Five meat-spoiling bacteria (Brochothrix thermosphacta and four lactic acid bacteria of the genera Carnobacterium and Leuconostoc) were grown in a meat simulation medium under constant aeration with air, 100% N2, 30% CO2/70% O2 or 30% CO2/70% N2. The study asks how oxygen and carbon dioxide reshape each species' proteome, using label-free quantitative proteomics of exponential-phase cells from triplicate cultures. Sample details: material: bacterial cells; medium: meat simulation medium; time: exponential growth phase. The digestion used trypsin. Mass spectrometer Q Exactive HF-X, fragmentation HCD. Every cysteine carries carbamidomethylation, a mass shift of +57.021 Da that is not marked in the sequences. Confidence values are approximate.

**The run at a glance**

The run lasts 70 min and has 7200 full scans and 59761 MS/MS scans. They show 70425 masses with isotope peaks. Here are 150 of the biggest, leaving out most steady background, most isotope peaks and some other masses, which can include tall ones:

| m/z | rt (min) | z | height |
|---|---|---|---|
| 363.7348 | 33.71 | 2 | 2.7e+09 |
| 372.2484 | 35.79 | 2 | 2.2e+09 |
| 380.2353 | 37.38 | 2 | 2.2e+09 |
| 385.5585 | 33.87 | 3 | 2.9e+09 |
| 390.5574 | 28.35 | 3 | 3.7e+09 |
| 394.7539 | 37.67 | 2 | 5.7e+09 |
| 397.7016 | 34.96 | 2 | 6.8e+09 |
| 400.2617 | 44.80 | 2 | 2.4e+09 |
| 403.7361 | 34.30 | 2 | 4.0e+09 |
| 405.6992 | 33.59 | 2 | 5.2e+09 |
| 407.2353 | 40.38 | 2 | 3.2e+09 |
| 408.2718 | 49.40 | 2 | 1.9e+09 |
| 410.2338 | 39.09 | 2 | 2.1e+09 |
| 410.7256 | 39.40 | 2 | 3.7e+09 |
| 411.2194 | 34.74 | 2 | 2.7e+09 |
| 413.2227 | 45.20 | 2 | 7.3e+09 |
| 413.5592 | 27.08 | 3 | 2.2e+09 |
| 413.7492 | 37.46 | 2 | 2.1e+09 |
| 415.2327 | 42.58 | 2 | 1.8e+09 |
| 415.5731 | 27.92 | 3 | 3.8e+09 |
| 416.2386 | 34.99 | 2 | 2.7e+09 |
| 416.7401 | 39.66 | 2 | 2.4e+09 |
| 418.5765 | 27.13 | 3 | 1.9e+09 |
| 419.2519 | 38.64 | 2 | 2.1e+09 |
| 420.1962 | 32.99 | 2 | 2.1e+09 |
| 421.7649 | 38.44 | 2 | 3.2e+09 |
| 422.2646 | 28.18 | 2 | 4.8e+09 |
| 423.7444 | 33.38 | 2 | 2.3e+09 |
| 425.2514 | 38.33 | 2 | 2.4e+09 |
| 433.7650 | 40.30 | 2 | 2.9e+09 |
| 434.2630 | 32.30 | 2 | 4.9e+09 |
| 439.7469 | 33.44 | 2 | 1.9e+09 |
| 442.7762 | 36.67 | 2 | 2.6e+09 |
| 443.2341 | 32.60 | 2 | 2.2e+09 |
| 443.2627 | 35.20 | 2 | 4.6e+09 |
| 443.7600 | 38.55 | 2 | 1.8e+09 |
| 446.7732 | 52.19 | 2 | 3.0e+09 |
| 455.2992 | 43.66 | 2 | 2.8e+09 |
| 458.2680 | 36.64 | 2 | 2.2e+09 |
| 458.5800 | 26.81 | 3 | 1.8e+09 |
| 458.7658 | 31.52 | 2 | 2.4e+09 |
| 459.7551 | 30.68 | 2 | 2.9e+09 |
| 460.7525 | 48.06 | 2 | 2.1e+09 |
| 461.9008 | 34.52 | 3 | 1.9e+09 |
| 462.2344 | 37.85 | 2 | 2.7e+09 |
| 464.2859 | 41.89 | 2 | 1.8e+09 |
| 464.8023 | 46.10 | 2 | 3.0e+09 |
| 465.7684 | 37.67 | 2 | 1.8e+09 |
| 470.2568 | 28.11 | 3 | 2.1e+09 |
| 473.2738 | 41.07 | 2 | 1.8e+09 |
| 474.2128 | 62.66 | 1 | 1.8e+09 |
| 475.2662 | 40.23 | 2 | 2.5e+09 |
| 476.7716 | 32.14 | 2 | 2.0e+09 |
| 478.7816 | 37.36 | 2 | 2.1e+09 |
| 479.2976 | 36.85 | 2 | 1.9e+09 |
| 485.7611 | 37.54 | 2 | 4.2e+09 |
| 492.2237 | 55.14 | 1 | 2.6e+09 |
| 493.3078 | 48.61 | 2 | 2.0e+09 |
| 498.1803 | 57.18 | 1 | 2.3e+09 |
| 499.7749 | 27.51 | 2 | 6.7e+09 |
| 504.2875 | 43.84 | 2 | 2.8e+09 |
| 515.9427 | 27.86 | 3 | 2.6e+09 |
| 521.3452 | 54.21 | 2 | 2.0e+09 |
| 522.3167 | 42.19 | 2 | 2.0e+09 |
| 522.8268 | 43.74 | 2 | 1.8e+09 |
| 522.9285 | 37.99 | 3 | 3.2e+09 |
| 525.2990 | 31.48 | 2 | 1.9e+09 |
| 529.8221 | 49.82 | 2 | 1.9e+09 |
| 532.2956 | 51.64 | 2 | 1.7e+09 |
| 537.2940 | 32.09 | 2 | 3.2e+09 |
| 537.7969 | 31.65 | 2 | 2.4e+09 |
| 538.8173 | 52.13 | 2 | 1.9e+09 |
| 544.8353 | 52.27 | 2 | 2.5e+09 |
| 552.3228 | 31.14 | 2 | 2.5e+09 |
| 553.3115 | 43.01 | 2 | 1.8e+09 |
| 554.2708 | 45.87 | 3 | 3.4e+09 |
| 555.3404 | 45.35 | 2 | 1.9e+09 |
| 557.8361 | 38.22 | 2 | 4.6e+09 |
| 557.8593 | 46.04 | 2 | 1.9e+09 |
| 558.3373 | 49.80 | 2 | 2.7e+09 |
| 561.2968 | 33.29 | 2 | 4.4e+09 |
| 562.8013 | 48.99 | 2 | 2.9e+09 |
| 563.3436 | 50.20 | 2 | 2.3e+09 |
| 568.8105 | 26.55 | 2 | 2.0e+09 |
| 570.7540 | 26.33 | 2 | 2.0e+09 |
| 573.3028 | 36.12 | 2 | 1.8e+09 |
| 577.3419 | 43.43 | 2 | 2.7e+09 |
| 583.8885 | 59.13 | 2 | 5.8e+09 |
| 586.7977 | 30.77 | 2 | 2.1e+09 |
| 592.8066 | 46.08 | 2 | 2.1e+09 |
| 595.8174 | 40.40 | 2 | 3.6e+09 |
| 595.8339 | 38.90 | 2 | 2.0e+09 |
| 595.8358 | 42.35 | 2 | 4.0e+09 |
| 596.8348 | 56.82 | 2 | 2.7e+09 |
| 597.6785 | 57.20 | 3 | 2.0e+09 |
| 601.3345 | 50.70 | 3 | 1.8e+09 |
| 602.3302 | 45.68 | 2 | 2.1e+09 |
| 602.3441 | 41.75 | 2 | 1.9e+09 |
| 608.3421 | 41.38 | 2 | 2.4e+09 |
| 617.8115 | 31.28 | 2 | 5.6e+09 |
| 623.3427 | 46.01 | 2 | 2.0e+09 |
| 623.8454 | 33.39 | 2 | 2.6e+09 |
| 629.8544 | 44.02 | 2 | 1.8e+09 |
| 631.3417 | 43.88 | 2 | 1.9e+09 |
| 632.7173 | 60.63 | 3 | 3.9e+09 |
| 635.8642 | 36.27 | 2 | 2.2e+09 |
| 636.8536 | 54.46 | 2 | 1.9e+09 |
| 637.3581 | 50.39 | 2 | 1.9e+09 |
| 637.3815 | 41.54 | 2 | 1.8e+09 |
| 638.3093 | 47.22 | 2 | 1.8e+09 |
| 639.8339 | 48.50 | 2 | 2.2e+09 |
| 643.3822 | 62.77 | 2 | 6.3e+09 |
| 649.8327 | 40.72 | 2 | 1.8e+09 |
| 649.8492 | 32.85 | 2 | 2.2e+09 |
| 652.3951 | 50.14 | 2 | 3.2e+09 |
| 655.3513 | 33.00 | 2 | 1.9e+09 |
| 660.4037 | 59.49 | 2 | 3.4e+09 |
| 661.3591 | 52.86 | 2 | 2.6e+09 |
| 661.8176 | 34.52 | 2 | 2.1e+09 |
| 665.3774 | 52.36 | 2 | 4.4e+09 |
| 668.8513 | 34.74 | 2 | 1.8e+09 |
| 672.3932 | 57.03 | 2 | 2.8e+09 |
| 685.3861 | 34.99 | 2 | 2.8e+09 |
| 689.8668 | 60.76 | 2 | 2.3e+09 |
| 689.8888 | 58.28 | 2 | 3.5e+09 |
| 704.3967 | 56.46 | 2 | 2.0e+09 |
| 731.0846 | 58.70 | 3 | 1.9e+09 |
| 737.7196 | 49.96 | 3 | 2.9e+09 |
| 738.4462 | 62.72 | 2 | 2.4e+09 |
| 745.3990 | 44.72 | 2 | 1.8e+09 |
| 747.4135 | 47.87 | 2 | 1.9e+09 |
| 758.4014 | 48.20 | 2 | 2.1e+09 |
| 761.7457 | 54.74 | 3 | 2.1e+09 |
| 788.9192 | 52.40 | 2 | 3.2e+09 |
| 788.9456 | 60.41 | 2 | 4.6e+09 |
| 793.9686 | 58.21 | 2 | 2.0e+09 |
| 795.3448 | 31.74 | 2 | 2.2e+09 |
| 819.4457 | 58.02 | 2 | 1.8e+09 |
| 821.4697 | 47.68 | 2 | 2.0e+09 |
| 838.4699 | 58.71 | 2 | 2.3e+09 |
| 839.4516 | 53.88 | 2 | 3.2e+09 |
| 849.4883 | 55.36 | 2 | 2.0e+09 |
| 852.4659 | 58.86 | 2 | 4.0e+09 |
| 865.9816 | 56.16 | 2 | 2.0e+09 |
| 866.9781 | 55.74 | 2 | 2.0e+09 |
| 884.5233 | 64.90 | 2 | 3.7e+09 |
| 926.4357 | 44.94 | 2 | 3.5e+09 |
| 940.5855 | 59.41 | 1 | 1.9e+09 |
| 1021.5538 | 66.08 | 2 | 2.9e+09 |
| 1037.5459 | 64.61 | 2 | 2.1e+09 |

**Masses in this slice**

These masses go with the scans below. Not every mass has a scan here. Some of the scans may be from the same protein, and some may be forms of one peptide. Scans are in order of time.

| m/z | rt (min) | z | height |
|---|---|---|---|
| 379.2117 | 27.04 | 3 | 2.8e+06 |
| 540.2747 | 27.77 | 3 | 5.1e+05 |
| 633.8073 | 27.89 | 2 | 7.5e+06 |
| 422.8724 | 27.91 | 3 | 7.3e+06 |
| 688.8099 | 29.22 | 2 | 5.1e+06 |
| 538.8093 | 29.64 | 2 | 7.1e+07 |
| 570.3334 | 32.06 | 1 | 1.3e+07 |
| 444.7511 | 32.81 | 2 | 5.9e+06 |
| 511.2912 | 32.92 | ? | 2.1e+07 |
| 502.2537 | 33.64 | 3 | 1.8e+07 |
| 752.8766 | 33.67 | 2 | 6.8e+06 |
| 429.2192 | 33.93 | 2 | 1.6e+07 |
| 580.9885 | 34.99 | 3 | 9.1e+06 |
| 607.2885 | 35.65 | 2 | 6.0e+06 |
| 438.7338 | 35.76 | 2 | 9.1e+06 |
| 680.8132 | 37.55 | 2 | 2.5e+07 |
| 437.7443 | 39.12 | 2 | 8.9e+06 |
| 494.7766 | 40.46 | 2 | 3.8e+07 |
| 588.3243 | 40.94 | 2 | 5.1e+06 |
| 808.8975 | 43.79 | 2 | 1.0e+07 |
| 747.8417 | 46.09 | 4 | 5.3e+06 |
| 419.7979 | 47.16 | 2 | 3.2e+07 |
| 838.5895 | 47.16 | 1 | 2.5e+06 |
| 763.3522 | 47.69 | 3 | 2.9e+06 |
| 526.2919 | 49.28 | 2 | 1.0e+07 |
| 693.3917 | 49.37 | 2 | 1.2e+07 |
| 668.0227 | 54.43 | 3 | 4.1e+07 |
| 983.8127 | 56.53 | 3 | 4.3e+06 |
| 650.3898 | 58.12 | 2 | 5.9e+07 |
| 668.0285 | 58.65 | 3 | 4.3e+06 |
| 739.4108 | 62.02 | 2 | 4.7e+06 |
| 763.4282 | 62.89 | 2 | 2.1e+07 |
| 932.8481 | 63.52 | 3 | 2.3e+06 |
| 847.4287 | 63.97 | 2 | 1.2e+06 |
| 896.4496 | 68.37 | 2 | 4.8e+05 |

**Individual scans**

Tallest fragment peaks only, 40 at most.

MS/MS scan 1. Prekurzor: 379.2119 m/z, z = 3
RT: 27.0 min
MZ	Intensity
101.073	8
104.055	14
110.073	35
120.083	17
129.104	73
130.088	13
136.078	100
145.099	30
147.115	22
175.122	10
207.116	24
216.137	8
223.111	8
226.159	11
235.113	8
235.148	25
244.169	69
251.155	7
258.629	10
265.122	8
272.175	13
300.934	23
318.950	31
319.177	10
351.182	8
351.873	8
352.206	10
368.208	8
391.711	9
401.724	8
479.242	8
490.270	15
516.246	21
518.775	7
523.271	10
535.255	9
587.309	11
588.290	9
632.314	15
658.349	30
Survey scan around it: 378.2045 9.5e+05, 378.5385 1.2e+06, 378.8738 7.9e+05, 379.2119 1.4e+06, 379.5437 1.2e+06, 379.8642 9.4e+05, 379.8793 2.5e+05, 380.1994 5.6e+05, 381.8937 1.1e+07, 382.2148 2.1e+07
Peaks accounted for:
147.115,y1 +K
351.182,b3 +HNV
479.242,b4 +Q
130.088,y1-NH3
104.055,M immonium
110.073,H immonium
Match: HNVQM(ox)LIHK [fairly high]

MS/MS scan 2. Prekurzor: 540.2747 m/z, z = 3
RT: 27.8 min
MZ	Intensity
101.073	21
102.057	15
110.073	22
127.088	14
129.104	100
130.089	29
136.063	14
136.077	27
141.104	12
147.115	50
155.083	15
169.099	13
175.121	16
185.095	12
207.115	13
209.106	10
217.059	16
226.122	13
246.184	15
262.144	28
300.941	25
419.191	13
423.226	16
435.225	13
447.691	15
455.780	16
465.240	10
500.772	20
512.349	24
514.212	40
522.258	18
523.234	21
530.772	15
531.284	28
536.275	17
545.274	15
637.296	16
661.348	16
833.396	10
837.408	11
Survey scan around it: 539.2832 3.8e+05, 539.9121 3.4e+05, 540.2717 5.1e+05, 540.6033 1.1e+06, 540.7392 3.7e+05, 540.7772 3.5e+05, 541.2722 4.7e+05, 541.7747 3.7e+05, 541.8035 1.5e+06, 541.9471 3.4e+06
Peaks accounted for:
147.115,y1 +K
522.258,y4 +DIM(ox)
637.296,y5 +D
837.408,y7 +SI
130.089,y1-NH3
110.073,H immonium
Match: LKHQNCSIDDIM(ox)K picked at isotope +1 [medium]

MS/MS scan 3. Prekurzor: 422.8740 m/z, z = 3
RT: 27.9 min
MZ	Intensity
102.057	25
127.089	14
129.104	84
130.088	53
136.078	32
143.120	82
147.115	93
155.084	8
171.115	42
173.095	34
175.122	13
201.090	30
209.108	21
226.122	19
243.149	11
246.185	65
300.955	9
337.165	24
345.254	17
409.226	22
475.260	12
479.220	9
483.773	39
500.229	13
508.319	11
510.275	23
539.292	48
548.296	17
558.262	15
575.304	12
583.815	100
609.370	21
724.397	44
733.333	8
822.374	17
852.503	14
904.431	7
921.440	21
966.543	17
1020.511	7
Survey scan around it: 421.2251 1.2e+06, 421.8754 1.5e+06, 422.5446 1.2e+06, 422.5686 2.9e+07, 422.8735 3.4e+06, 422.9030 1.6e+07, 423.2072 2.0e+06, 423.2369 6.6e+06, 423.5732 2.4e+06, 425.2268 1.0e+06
Peaks accounted for:
175.122,y1 +R
409.226,y3 +SF
510.275,y4 +T
209.108,b2 +AH
337.165,b3 +Q
500.229,b4 +Y
102.057,E immonium
136.078,Y immonium
Match: AHQYEQTSFR [fairly high]
Probably mixed in: VAENKDTYVVK (3+, m/z 422.57): y1 147.115, b2 171.115, y2 246.185, y3 345.254, y4 508.319, y5 609.370, y6 724.397, b8 921.440, y8 966.543, b9 1020.511

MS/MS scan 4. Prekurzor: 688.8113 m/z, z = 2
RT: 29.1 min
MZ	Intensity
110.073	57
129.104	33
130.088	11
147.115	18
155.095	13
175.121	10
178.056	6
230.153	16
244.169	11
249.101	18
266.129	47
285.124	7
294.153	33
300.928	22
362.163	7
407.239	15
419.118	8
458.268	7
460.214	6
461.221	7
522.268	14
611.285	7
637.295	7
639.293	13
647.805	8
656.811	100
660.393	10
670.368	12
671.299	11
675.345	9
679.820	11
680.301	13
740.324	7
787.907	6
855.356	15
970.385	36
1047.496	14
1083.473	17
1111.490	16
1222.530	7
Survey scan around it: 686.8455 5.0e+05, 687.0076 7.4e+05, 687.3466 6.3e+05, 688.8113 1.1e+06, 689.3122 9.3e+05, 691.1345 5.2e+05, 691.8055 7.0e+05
Peaks accounted for:
147.115,y1 +K
294.153,y2 +M(ox)
407.239,y3 +I
522.268,y4 +D
637.295,y5 +D
1111.490,y9
266.129,b2 +HQ
740.324,b6
855.356,b7 +D
970.385,b8 +D
1083.473,b9 +I
129.104,y1-H2O
130.088,y1-NH3
230.153,y2-CH4SO
458.268,y4-CH4SO
1047.496,y9-CH4SO
1222.530,y10-NH3
249.101,b2-NH3
362.163,b3-H2O
656.811,precursor-CH4SO 2+
680.301,precursor-NH3 2+
110.073,H immonium
Match: HQNCSIDDIM(ox)K [high]

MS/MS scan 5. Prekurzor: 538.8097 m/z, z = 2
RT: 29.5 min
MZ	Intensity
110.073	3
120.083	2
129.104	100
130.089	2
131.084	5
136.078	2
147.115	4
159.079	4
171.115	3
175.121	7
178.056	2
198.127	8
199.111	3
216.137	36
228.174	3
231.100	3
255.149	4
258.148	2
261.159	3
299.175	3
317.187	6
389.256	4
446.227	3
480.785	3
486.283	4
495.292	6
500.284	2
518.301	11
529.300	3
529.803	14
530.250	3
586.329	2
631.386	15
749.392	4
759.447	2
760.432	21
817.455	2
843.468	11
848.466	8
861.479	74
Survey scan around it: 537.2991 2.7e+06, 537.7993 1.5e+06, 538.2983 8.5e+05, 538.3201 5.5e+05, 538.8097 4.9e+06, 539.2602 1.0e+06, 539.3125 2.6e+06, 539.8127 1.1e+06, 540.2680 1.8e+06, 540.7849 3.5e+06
Peaks accounted for:
175.121,y1 +R
389.256,y3 +TI
518.301,y4 +E
631.386,y5 +I
760.432,y6 +E
861.479,y7 +T
495.292,y8 2+ +K
216.137,b2 +SK
317.187,b3 +T
446.227,b4 +E
843.468,y7-H2O
486.283,y8-H2O 2+
198.127,b2-H2O
199.111,b2-NH3
299.175,b3-H2O
529.803,precursor-H2O 2+
231.100,int(TE)
Match: SKTEIETIR [high]

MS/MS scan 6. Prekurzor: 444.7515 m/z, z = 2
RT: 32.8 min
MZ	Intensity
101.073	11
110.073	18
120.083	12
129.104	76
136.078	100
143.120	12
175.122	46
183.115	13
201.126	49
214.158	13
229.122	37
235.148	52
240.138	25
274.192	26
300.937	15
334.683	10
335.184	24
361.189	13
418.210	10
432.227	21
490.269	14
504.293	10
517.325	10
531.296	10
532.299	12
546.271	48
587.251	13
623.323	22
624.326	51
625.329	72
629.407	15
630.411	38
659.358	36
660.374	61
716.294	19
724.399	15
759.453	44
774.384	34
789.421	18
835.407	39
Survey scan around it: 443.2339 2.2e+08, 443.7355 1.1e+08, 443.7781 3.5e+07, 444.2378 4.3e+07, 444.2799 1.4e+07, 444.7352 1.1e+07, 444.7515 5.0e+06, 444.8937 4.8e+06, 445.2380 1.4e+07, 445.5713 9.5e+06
Peaks accounted for:
175.122,y1 +R
274.192,y2 +V
490.269,y4 +SE
660.374,y6 +GI
789.421,y7 +E
229.122,b2 +VE
201.126,a2
Match: VEGISEVR [high]

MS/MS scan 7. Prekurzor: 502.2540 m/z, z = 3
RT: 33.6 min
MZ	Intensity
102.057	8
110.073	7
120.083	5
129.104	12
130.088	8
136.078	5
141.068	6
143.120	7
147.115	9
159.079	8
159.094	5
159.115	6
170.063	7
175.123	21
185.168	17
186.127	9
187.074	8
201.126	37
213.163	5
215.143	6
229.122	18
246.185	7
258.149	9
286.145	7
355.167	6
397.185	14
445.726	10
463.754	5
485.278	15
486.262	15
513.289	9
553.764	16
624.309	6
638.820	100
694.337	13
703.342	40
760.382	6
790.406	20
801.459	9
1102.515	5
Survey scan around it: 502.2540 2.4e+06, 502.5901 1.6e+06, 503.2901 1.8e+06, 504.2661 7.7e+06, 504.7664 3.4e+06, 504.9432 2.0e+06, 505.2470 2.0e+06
Peaks accounted for:
175.123,y1 +R
445.726,y7 2+
553.764,y9 2+ +SE
638.820,y11 2+ +GI
703.342,y12 2+ +E
229.122,b2 +VE
286.145,b3 +G
486.262,b5 +IS
694.337,y12-H2O 2+
201.126,a2
258.149,a3
159.079,int(EG-CO)
187.074,int(EG)
102.057,E immonium
Match: VEGISEVRDETDR [high]

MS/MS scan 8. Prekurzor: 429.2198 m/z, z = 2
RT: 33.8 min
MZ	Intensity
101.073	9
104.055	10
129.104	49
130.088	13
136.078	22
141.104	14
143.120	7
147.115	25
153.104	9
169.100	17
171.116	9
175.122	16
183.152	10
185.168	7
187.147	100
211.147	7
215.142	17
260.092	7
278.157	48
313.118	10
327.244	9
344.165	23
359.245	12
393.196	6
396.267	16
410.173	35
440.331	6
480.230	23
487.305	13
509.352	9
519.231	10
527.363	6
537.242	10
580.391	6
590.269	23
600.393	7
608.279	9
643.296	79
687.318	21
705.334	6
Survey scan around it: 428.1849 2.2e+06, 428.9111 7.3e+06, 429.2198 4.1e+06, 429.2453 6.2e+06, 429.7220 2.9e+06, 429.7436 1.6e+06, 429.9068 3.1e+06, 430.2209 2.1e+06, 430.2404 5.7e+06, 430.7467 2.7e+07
Peaks accounted for:
175.122,y1 +R
393.196,y3 +MS
480.230,y4 +S
643.296,y5 +Y
215.142,b2 +TL
187.147,a2
104.055,M immonium
136.078,Y immonium
Match: TLYSMSR [high]

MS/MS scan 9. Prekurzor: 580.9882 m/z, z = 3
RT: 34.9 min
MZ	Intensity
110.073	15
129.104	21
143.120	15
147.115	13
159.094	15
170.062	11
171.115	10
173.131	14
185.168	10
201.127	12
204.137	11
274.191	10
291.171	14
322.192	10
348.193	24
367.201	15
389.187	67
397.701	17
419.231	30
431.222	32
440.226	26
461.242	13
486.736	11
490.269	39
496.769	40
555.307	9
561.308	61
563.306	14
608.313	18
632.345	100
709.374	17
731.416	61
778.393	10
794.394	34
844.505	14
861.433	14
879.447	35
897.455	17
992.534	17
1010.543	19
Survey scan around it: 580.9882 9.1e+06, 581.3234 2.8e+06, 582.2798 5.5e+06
Peaks accounted for:
147.115,y1 +K
204.137,y2 +G
291.171,y3 +S
348.193,y4 +G
419.231,y5 +A
490.269,y6 +A
561.308,y7 +A
632.345,y8 +A
731.416,y9 +V
844.505,y10 +L
322.192,b3 +AIH
709.374,b7
897.455,b9 +ST
1010.543,b10 +L
555.307,b11 2+ +V
129.104,y1-H2O
563.306,b6-H2O
778.393,b8-H2O
879.447,b9-H2O
440.226,b9-H2O 2+
992.534,b10-H2O
496.769,b10-H2O 2+
143.120,int(VA-CO)
171.115,int(VA)
110.073,H immonium
Match: AIHTTGQSTLVAAAAGSGK [high]

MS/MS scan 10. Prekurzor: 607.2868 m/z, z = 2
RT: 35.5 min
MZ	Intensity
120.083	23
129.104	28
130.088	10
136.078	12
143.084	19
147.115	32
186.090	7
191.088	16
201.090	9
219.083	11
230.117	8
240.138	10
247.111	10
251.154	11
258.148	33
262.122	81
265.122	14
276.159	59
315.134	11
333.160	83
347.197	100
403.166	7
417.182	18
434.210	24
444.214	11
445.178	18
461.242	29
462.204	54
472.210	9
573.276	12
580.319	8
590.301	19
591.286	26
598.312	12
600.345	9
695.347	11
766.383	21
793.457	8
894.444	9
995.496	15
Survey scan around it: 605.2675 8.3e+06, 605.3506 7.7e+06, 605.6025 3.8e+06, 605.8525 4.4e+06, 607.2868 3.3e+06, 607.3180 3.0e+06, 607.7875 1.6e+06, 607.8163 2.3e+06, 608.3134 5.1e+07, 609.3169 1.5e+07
Peaks accounted for:
580.319,y4
695.347,y5 +D
766.383,y6 +A
894.444,y7 +Q
995.496,y8 +T
219.083,b2 +SM
191.088,a2
136.078,Y immonium
Match: SMTQADIYER [fairly high]

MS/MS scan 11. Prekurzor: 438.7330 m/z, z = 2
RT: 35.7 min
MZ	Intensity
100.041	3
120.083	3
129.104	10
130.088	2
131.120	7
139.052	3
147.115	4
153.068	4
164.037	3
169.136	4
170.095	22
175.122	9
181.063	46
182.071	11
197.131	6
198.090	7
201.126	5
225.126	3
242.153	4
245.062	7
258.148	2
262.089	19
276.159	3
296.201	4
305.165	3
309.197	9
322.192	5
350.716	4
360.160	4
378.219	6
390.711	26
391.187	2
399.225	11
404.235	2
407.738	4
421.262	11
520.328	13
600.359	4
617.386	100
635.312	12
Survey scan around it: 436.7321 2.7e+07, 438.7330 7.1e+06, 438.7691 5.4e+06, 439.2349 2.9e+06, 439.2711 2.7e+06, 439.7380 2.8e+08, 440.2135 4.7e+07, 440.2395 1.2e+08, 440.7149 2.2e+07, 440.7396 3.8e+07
Peaks accounted for:
147.115,y1 +K
276.159,y2 +E
391.187,y3 +D
635.312,y5 +PF
242.153,b2 +LQ
129.104,y1-H2O
130.088,y1-NH3
258.148,y2-H2O
225.126,b2-NH3
120.083,F immonium
Match: LQPFDEK [fairly high]

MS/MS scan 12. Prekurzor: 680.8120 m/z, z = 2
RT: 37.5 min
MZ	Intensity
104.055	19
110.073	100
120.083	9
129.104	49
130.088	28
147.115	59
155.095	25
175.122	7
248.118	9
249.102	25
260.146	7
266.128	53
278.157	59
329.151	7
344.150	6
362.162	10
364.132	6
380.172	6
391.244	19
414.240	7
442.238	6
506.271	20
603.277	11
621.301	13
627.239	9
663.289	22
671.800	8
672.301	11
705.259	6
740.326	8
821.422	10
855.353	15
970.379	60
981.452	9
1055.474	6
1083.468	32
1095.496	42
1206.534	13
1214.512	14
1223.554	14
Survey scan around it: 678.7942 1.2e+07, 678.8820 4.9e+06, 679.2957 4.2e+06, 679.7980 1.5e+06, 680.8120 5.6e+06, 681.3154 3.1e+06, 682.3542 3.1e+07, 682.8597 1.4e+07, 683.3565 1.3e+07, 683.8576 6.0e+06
Relative to scan 4, the neutral mass is about 16.00 Da lighter. The peaks in common include that scan's b2, b6, b7, b8, b9 and y1. Shifted by that mass: scan 4's y2 to 278.157, y3 to 391.244, y4 to 506.271, y5 to 621.301, y9 to 1095.496.
Peaks accounted for:
147.115,y1 +K
278.157,y2 +M
391.244,y3 +I
506.271,y4 +D
621.301,y5 +D
821.422,y7 +SI
981.452,y8 +C
1095.496,y9 +N
1223.554,y10 +Q
266.128,b2 +HQ
380.172,b3 +N
627.239,b5 +CS
740.326,b6 +I
855.353,b7 +D
970.379,b8 +D
1083.468,b9 +I
1214.512,b10 +M
129.104,y1-H2O
130.088,y1-NH3
260.146,y2-H2O
1206.534,y10-NH3
603.277,y10-H2O 2+
248.118,b2-H2O
249.102,b2-NH3
362.162,b3-H2O
1055.474,a9
671.800,precursor-H2O 2+
672.301,precursor-NH3 2+
344.150,int(IDD)
104.055,M immonium
110.073,H immonium
Match: HQNCSIDDIMK [high]

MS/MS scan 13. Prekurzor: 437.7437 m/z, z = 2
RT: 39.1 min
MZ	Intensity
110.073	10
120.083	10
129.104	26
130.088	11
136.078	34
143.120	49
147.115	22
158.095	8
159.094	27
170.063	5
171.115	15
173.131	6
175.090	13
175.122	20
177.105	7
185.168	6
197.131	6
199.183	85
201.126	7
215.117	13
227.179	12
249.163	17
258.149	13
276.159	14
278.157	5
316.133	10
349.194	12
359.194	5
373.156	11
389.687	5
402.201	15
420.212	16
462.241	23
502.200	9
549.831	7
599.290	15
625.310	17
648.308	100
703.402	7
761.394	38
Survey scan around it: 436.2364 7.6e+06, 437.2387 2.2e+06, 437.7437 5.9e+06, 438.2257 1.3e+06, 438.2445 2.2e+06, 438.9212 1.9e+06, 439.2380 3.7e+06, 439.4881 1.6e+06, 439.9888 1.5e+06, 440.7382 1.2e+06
Peaks accounted for:
147.115,y1 +K
276.159,y2 +E
462.241,y3 +W
648.308,y5 +GE
761.394,y6 +I
227.179,b2 +II
129.104,y1-H2O
130.088,y1-NH3
258.149,y2-H2O
199.183,a2
143.120,int(IG-CO)
171.115,int(IG)
316.133,int(EW)
373.156,int(GEW)
502.200,int(GEWE)
159.094,W immonium
Match: IIGEWEK [high]

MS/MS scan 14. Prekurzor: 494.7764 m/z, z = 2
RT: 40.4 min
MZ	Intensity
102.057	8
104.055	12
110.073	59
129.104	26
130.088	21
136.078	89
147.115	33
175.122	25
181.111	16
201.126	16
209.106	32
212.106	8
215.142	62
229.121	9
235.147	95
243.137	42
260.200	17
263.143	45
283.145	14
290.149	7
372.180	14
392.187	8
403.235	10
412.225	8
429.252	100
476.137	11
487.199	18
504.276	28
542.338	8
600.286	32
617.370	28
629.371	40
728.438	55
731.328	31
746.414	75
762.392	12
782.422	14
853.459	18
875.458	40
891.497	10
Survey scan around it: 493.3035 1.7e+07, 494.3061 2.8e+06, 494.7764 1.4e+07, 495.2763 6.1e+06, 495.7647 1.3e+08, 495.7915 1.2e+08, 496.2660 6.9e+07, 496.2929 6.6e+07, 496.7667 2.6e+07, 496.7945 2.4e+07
Peaks accounted for:
175.122,y1 +R
290.149,y2 +D
403.235,y3 +I
617.370,y5 +LT
746.414,y6 +E
875.458,y7 +E
243.137,b2 +IE
372.180,b3 +E
215.142,a2
102.057,E immonium
Match: IEELTIDR [high]
Probably mixed in: HAYDLMLK (2+, m/z 495.77): y1 147.115, b2 209.106, y2 260.200, b4 487.199, b5 600.286, b6 731.328, y6 782.422, y7 853.459

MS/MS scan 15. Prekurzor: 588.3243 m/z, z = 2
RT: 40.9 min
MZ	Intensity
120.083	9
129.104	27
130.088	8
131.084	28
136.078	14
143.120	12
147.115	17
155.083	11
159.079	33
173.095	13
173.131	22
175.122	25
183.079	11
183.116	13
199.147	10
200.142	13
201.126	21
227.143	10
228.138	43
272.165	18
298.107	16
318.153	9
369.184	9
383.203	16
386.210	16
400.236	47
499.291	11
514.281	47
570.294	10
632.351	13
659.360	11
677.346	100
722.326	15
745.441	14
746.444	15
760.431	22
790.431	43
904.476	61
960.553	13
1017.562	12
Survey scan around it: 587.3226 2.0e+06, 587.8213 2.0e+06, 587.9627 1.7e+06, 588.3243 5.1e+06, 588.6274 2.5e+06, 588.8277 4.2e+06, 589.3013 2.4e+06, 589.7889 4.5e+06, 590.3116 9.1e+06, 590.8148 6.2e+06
Peaks accounted for:
175.122,y1 +R
400.236,y3 +PQ
514.281,y4 +N
677.346,y5 +Y
790.431,y6 +L
904.476,y7 +N
1017.562,y8 +L
159.079,b2 +SA
272.165,b3 +L
386.210,b4 +N
499.291,b5 +L
369.184,b4-NH3
131.084,a2
200.142,int(LN-CO)
228.138,int(LN)
136.078,Y immonium
Match: SALNLYNPQR [fairly high]

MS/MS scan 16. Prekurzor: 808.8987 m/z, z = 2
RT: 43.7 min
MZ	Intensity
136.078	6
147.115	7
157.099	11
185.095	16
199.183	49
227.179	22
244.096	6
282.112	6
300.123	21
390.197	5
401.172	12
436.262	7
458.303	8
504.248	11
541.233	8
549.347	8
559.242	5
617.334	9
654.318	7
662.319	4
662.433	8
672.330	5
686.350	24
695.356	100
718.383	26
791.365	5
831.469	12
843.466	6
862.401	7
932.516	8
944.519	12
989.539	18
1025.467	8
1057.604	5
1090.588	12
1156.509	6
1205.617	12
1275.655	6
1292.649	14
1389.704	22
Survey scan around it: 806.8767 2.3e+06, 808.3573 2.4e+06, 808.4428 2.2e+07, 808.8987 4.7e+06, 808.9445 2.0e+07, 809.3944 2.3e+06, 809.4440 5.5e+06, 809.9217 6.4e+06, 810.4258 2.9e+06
Peaks accounted for:
147.115,y1 +K
662.319,y6
791.365,y7 +E
862.401,y8 +A
1025.467,y9 +Y
1156.509,y10 +M
227.179,b2 +IL
199.183,a2
136.078,Y immonium
Match: ILYAMYAEGNTNEK [high]
Probably mixed in: LIPSDTGTITLNNEK (2+, m/z 808.44): y4 504.248, y5 617.334, y6 718.383, y7 831.469, y8 932.516, y9 989.539, y10 1090.588, y11 1205.617, y12 1292.649, y13 1389.704

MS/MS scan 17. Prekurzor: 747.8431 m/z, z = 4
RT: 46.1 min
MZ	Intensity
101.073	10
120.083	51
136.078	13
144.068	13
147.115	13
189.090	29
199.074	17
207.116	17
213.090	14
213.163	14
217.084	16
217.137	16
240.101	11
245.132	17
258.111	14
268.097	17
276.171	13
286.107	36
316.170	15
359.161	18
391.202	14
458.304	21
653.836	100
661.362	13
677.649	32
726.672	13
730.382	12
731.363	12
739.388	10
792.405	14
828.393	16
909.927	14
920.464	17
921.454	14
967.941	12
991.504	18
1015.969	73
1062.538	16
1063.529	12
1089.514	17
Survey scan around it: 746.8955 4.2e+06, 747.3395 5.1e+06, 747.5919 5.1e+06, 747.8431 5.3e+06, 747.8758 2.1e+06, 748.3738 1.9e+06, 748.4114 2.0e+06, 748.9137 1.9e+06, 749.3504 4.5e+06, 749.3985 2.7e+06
Peaks accounted for:
147.115,y1 +K
458.304,y4 +PTI
828.393,y15 2+
909.927,y16 2+ +Y
1015.969,y18 2+ +PD
677.649,y18 3+
1089.514,y19 2+ +F
726.672,y19 3+
217.084,b2 +DT
199.074,b2-H2O
286.107,b3-H2O
189.090,a2
213.090,int(PD)
217.137,int(FP-CO)
240.101,int(EQ-H2O)
245.132,int(FP)
258.111,int(EQ)
359.161,int(TEQ)
101.073,Q immonium
120.083,F immonium
136.078,Y immonium
Match: DTSFTEQFPDYSGGHQCSFEHAPTIK picked at isotope +2 [fairly high]

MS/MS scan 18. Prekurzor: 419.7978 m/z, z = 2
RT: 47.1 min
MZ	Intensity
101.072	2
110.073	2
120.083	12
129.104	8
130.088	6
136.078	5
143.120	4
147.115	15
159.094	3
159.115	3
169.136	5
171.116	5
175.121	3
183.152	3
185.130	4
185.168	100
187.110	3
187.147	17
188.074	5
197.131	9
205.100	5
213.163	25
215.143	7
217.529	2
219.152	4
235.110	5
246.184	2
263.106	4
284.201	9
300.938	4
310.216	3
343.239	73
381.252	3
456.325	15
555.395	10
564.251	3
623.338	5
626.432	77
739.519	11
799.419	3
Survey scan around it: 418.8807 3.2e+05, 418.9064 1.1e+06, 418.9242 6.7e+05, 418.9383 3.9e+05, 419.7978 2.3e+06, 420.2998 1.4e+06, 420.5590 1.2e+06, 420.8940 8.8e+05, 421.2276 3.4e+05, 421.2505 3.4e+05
Peaks accounted for:
147.115,y1 +K
246.184,y2 +V
343.239,y3 +P
456.325,y4 +L
555.395,y5 +V
626.432,y6 +A
739.519,y7 +I
213.163,b2 +VI
284.201,b3 +A
129.104,y1-H2O
130.088,y1-NH3
185.168,a2
143.120,int(AV-CO)
169.136,int(PV-CO)
171.116,int(AV)
185.130,int(IA)
197.131,int(PV)
310.216,int(VLP)
381.252,int(AVLP)
Match: VIAVLPVK [high]

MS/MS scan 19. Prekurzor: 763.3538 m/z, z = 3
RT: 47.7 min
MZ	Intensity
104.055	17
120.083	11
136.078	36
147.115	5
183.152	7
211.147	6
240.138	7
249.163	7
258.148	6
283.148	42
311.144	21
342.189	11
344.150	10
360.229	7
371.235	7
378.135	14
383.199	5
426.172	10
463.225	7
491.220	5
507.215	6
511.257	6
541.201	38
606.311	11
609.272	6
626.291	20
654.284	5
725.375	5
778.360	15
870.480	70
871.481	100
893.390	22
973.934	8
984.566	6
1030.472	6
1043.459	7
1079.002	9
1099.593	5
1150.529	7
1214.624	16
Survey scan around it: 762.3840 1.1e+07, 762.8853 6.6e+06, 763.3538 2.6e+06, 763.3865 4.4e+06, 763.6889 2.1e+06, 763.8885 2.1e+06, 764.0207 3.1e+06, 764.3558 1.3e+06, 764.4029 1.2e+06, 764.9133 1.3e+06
Peaks accounted for:
606.311,y6
778.360,y8 +GD
893.390,y9 +D
1150.529,y12 +GSI
973.934,y19 2+
1030.472,y20 2+ +L
1079.002,y21 2+ +P
342.189,b3 +MPL
104.055,M immonium
Match: MPLIEMHGNN(deam)GSIDGDSAAAMR [medium] / MPLIEMHGN(deam)NGSIDGDSAAAMR [very low]

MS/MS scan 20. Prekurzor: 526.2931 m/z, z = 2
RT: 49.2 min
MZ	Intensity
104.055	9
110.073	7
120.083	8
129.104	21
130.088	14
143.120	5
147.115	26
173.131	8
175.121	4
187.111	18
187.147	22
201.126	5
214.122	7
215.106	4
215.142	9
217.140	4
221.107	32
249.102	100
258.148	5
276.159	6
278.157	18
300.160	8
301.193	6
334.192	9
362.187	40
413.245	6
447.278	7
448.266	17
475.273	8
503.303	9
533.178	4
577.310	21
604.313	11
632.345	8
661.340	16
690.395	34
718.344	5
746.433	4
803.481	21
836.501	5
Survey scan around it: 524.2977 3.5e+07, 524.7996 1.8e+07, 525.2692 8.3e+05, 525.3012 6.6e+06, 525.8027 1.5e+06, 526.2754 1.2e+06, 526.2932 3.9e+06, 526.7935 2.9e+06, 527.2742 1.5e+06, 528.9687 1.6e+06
Peaks accounted for:
147.115,y1 +K
278.157,y2 +M
448.266,y4 +GL
577.310,y5 +E
690.395,y6 +I
803.481,y7 +I
249.102,b2 +(pyro)-QH
362.187,b3 +I
475.273,b4 +I
604.313,b5 +E
661.340,b6 +G
129.104,y1-H2O
130.088,y1-NH3
221.107,a2
334.192,a3
447.278,a4
300.160,int(IEG)
413.245,int(IIEG)
104.055,M immonium
110.073,H immonium
Match: (pyro)-QHIIEGLMK [high]

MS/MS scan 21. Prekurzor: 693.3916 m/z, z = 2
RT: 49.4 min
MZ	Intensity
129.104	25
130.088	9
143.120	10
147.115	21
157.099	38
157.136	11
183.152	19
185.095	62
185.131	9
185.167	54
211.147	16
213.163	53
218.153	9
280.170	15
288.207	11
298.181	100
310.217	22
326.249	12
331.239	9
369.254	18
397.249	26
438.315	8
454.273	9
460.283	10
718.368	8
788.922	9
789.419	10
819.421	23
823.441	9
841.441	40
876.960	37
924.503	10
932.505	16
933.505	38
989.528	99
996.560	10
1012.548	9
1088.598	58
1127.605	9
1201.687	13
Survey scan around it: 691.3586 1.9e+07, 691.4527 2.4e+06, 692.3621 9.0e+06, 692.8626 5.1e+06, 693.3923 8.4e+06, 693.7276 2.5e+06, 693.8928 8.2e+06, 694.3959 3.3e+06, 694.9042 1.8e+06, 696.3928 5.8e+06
Peaks accounted for:
147.115,y1 +K
218.153,y2 +A
331.239,y3 +L
460.283,y4 +E
718.368,y6 +EE
819.421,y7 +T
932.505,y8 +L
989.528,y9 +G
1088.598,y10 +V
1201.687,y11 +I
185.095,b2 +SP
298.181,b3 +I
397.249,b4 +V
454.273,b5 +G
129.104,y1-H2O
130.088,y1-NH3
280.170,b3-H2O
157.099,a2
369.254,a4
157.136,int(LA-CO)
183.152,int(PI-CO)
185.131,int(LA)
185.167,int(IV-CO)
211.147,int(PI)
213.163,int(IV)
310.217,int(PIV)
Match: SPIVGLTEEELAK [high]

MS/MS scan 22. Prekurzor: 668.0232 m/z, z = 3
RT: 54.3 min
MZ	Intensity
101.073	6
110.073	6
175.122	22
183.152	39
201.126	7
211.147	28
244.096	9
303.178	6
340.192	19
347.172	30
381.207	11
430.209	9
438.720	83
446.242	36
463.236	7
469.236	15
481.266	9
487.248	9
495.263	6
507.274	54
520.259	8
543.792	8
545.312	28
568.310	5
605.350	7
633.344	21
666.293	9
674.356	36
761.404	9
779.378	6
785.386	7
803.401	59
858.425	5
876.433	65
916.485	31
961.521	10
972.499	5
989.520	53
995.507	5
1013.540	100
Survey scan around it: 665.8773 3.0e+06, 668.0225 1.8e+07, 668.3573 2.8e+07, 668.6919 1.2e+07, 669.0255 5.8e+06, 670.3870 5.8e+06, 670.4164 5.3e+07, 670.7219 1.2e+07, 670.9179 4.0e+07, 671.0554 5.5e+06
Peaks accounted for:
175.122,y1 +R
347.172,y3 +GD
446.242,y4 +V
545.312,y5 +V
674.356,y6 +E
803.401,y7 +E
916.485,y8 +L
1013.540,y9 +P
507.274,y9 2+
211.147,b2 +PI
463.236,b4 +HD
520.259,b5 +G
633.344,b6 +I
761.404,b7 +Q
381.207,b7 2+
876.433,b8 +D
438.720,b8 2+
989.520,b9 +L
495.263,b9 2+
543.792,b10 2+ +P
785.386,y7-H2O
858.425,b8-H2O
430.209,b8-NH3 2+
972.499,b9-NH3
183.152,a2
605.350,a6
961.521,a9
244.096,int(QD)
340.192,int(PLE)
469.236,int(PLEE)
101.073,Q immonium
110.073,H immonium
Match: PIHDGIQDLPLEEVVGDR [high]

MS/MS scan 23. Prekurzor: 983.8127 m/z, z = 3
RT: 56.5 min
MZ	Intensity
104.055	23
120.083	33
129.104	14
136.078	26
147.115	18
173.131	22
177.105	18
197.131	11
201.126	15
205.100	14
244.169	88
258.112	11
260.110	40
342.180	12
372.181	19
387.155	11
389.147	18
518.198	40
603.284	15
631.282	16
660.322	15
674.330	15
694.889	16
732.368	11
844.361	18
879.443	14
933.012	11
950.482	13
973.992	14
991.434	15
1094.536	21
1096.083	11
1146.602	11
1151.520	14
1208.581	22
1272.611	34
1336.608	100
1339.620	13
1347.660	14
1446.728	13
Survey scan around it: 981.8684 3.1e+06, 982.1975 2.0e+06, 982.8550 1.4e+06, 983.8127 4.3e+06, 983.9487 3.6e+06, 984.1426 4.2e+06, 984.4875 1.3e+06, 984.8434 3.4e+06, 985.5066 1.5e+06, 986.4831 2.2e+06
Peaks accounted for: none
Match: unidentified

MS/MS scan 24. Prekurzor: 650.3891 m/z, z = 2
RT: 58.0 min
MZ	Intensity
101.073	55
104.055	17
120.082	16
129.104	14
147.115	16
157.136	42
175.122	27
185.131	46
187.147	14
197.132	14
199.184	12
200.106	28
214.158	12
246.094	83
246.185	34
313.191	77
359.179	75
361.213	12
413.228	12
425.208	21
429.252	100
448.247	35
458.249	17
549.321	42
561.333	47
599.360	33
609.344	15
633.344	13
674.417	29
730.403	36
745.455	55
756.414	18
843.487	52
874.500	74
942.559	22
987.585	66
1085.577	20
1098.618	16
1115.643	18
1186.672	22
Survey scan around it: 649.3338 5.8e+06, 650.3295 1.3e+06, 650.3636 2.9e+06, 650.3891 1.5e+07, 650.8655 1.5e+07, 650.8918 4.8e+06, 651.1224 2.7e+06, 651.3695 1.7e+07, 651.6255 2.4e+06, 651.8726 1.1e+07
Peaks accounted for:
147.115,y1 +K
246.185,y2 +V
361.213,y3 +D
448.247,y4 +S
561.333,y5 +L
674.417,y6 +I
745.455,y7 +A
874.500,y8 +E
987.585,y9 +L
1115.643,y10 +Q
185.131,b2 +IA
313.191,b3 +Q
129.104,y1-H2O
1098.618,y10-NH3
549.321,y10-H2O 2+
157.136,a2
200.106,int(AQ)
101.073,Q immonium
Match: IAQLEAILSDVK [high]

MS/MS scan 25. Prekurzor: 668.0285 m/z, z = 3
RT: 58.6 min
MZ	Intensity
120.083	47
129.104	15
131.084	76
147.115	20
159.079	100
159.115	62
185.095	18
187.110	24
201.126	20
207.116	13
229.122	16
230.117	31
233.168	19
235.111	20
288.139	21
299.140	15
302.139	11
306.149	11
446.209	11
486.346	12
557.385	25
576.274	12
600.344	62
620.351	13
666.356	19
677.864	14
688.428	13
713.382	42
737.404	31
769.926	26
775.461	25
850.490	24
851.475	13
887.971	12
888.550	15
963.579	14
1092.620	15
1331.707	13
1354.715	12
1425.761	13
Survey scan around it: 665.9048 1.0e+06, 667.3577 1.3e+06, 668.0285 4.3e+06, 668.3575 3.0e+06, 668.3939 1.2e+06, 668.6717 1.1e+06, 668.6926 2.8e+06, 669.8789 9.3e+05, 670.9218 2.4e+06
Peaks accounted for:
147.115,y1 +K
600.344,y5
737.404,y6 +H
850.490,y7 +L
963.579,y8 +I
1092.620,y9 +E
620.351,y10 2+ +F
1354.715,y11 +D
677.864,y11 2+
1425.761,y12 +A
713.382,y12 2+
769.926,y13 2+ +I
159.079,b2 +SA
230.117,b3 +A
129.104,y1-H2O
299.140,b4-H2O
446.209,b5-H2O
131.084,a2
201.126,int(VE-CO)
207.116,int(SF-CO)
229.122,int(VE)
235.111,int(SF)
288.139,int(ASF-H2O)
306.149,int(ASF)
120.083,F immonium
Match: SAASFIADFEILHPQVEK [fairly high]

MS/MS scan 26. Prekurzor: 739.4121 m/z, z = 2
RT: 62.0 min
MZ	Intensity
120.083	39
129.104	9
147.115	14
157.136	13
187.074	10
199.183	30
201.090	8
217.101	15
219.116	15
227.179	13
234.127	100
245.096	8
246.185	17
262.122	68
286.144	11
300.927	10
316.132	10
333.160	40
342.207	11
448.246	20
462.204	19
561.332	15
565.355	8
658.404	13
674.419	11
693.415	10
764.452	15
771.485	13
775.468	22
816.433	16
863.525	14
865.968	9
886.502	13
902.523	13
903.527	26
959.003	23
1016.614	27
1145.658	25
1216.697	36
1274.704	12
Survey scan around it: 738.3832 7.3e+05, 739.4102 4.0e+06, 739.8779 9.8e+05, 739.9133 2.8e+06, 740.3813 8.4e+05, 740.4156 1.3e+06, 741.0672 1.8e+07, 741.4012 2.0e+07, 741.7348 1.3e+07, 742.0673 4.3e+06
Peaks accounted for:
147.115,y1 +K
246.185,y2 +V
448.246,y4 +SD
561.332,y5 +L
674.419,y6 +L
775.468,y7 +T
903.527,y8 +Q
1016.614,y9 +L
1145.658,y10 +E
1216.697,y11 +A
262.122,b2 +NF
333.160,b3 +A
462.204,b4 +E
129.104,y1-H2O
886.502,y8-NH3
245.096,b2-NH3
316.132,b3-NH3
234.127,a2
199.183,int(LL-CO)
201.090,int(AE)
219.116,int(FA)
227.179,int(LL)
120.083,F immonium
Match: NFAELQTLLSDVK [high]

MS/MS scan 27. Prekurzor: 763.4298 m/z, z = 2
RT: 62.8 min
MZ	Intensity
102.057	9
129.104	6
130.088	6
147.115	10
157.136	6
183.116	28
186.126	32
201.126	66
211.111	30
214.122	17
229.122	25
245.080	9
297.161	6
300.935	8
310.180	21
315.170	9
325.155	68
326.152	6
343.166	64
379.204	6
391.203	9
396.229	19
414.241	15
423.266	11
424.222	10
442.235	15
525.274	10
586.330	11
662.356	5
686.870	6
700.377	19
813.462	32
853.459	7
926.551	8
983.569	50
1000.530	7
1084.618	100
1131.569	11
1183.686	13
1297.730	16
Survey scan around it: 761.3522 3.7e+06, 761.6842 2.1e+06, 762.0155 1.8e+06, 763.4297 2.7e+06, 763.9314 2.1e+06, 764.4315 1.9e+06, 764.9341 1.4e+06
Peaks accounted for:
147.115,y1 +K
310.180,y2 +Y
423.266,y3 +L
586.330,y4 +Y
700.377,y5 +N
813.462,y6 +L
926.551,y7 +I
983.569,y8 +G
1084.618,y9 +T
1183.686,y10 +V
1297.730,y11 +N
229.122,b2 +EV
343.166,b3 +N
442.235,b4 +V
129.104,y1-H2O
130.088,y1-NH3
211.111,b2-H2O
325.155,b3-H2O
424.222,b4-H2O
525.274,b5-H2O
102.057,a1
201.126,a2
315.170,a3
414.241,a4
186.126,int(VN-CO)
214.122,int(VN)
391.203,int(LNY)
Match: EVNVTGILNYLYK [high]

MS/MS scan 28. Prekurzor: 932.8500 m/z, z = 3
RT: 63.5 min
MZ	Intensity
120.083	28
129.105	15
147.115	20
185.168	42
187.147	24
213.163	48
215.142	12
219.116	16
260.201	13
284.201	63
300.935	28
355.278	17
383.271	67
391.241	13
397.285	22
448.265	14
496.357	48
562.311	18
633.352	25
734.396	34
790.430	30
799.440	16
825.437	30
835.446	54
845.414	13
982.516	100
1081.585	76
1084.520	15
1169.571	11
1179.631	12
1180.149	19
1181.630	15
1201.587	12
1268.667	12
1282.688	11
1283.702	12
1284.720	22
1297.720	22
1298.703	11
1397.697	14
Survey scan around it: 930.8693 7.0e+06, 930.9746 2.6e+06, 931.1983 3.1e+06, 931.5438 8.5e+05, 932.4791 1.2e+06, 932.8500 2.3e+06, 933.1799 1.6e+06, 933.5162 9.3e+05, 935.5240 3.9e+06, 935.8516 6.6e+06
Peaks accounted for:
147.115,y1 +K
260.201,y2 +I
391.241,y3 +M
448.265,y4 +G
562.311,y5 +N
633.352,y6 +A
734.396,y7 +T
835.446,y8 +T
982.516,y9 +F
1081.585,y10 +V
213.163,b2 +VI
284.201,b3 +A
383.271,b4 +V
496.357,b5 +L
1268.667,b24 2+
129.105,y1-H2O
799.440,b15-H2O 2+
185.168,a2
355.278,a4
397.285,int(IAVL)
120.083,F immonium
Match: VIAVLPVKEFDESTSVVFTTANGMIK picked at isotope +1 [high]

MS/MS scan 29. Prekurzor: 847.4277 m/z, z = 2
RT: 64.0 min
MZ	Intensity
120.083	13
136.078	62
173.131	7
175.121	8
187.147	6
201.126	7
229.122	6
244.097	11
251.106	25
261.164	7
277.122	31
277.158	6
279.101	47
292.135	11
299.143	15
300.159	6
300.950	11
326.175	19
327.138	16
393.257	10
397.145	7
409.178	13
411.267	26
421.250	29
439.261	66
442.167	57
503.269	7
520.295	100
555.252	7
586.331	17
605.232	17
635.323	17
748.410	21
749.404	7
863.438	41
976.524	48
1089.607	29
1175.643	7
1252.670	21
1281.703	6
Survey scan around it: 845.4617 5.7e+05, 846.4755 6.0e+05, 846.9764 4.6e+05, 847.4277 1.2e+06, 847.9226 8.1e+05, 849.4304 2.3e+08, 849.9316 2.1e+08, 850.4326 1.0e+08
Peaks accounted for:
175.121,y1 +R
520.295,y4 +PTF
635.323,y5 +D
748.410,y6 +L
863.438,y7 +D
976.524,y8 +L
1089.607,y9 +L
1252.670,y10 +Y
279.101,b2 +DY
442.167,b3 +Y
605.232,b4 +Y
503.269,y4-NH3
251.106,a2
201.126,int(LD-CO)
229.122,int(LD)
277.158,int(YL)
299.143,int(YY-CO)
326.175,int(LDP)
327.138,int(YY)
120.083,F immonium
136.078,Y immonium
Match: DYYYLLDLDPTFR [fairly high]

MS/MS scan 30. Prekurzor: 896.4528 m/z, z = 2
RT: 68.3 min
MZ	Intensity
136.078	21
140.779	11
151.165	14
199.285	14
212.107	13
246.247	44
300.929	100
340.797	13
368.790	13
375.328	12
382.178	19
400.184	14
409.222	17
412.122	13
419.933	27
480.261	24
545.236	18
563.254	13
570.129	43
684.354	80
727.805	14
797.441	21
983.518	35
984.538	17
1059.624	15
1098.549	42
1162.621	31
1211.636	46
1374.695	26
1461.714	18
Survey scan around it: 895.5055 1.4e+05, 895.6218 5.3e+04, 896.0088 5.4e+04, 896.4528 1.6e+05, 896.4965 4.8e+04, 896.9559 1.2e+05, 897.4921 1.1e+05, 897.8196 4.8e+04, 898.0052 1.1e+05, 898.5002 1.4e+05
Peaks accounted for:
409.222,y3 +FSR
480.261,y4 +A
684.354,y6 +GF
797.441,y7 +I
983.518,y8 +W
1098.549,y9 +D
1211.636,y10 +L
1374.695,y11 +Y
1461.714,y12 +S
212.107,b3-H2O
400.184,b5-H2O
563.254,b6-H2O
136.078,Y immonium
Match: ASATSYLDWIGFAFSR [high]

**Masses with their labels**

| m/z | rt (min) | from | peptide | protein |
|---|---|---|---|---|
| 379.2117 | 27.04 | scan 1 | HNVQM(ox)LIHK | Putative leucine permease (A0A2X0S0A2) |
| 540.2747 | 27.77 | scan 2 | LKHQNCSIDDIM(ox)K picked at isotope +1 (uncertain) | parC, if the peptide is right |
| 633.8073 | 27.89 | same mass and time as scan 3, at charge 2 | AHQYEQTSFR | addA |
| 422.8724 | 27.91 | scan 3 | AHQYEQTSFR | addA |
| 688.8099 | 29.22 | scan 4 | HQNCSIDDIM(ox)K | parC |
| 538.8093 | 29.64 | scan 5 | SKTEIETIR | parC |
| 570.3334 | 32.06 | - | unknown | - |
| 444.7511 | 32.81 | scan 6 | VEGISEVR | parC |
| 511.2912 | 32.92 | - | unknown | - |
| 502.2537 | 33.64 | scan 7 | VEGISEVRDETDR | parC |
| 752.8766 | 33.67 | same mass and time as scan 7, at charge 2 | VEGISEVRDETDR | parC |
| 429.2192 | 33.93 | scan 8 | TLYSMSR | Putative leucine permease (A0A2X0S0A2) |
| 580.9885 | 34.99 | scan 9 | AIHTTGQSTLVAAAAGSGK | addA |
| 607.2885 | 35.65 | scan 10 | SMTQADIYER | addA |
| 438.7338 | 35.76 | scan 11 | LQPFDEK | LuxR family transcriptional regulator (A0A1D2L200) |
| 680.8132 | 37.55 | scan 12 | HQNCSIDDIMK | parC |
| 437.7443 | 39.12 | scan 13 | IIGEWEK | addA |
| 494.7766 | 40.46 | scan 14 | IEELTIDR | parC |
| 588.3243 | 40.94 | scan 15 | SALNLYNPQR | parC |
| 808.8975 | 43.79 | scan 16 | ILYAMYAEGNTNEK | parC |
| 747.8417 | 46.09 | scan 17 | DTSFTEQFPDYSGGHQCSFEHAPTIK picked at isotope +2 | addA |
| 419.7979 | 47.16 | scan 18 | VIAVLPVK | parC |
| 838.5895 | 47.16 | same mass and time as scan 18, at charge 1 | VIAVLPVK | parC |
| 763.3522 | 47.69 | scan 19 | MPLIEMHGNN(deam)GSIDGDSAAAMR (site uncertain) | parC |
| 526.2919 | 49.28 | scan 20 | (pyro)-QHIIEGLMK | parC |
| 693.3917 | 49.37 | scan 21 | SPIVGLTEEELAK | addA |
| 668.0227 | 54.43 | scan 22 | PIHDGIQDLPLEEVVGDR | parC |
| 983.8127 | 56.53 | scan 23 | unknown | - |
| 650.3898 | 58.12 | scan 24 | IAQLEAILSDVK | parC |
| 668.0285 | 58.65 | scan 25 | SAASFIADFEILHPQVEK | addA |
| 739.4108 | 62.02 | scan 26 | NFAELQTLLSDVK | addA |
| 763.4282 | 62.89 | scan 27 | EVNVTGILNYLYK | parC |
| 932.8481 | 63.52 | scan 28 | VIAVLPVKEFDESTSVVFTTANGMIK picked at isotope +1 | parC |
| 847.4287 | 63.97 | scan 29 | DYYYLLDLDPTFR | addA |
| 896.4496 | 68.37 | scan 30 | ASATSYLDWIGFAFSR | addA |

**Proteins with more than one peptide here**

- Scans 1 and 8: 2 peptides of Putative leucine permease (BTBSAS_220019, A0A2X0S0A2). These scans cover residues 75-83 and 308-314 of its 450 residues.
- Scans 3, 9, 10, 13, 17, 21, 25, 26, 29 and 30: 10 peptides of ATP-dependent helicase/nuclease subunit A (addA, A0A291KE63). These scans cover residues 33-51, 134-146, 291-303, 346-363, 615-624, 672-684, 768-777, 932-973 and 1193-1199 of its 1243 residues.
- Scans 4, 5, 6, 7, 12, 14, 15, 16, 18, 19, 20, 22, 24, 27 and 28: 14 peptides of DNA topoisomerase 4 subunit A (parC, A0A1D2L5Y2). These scans cover residues 2-19, 47-60, 99-120, 199-209, 243-251, 284-296, 308-320, 375-383, 449-460, 489-496, 593-618 and 620-629 of its 809 residues. Scan 2 may belong here too.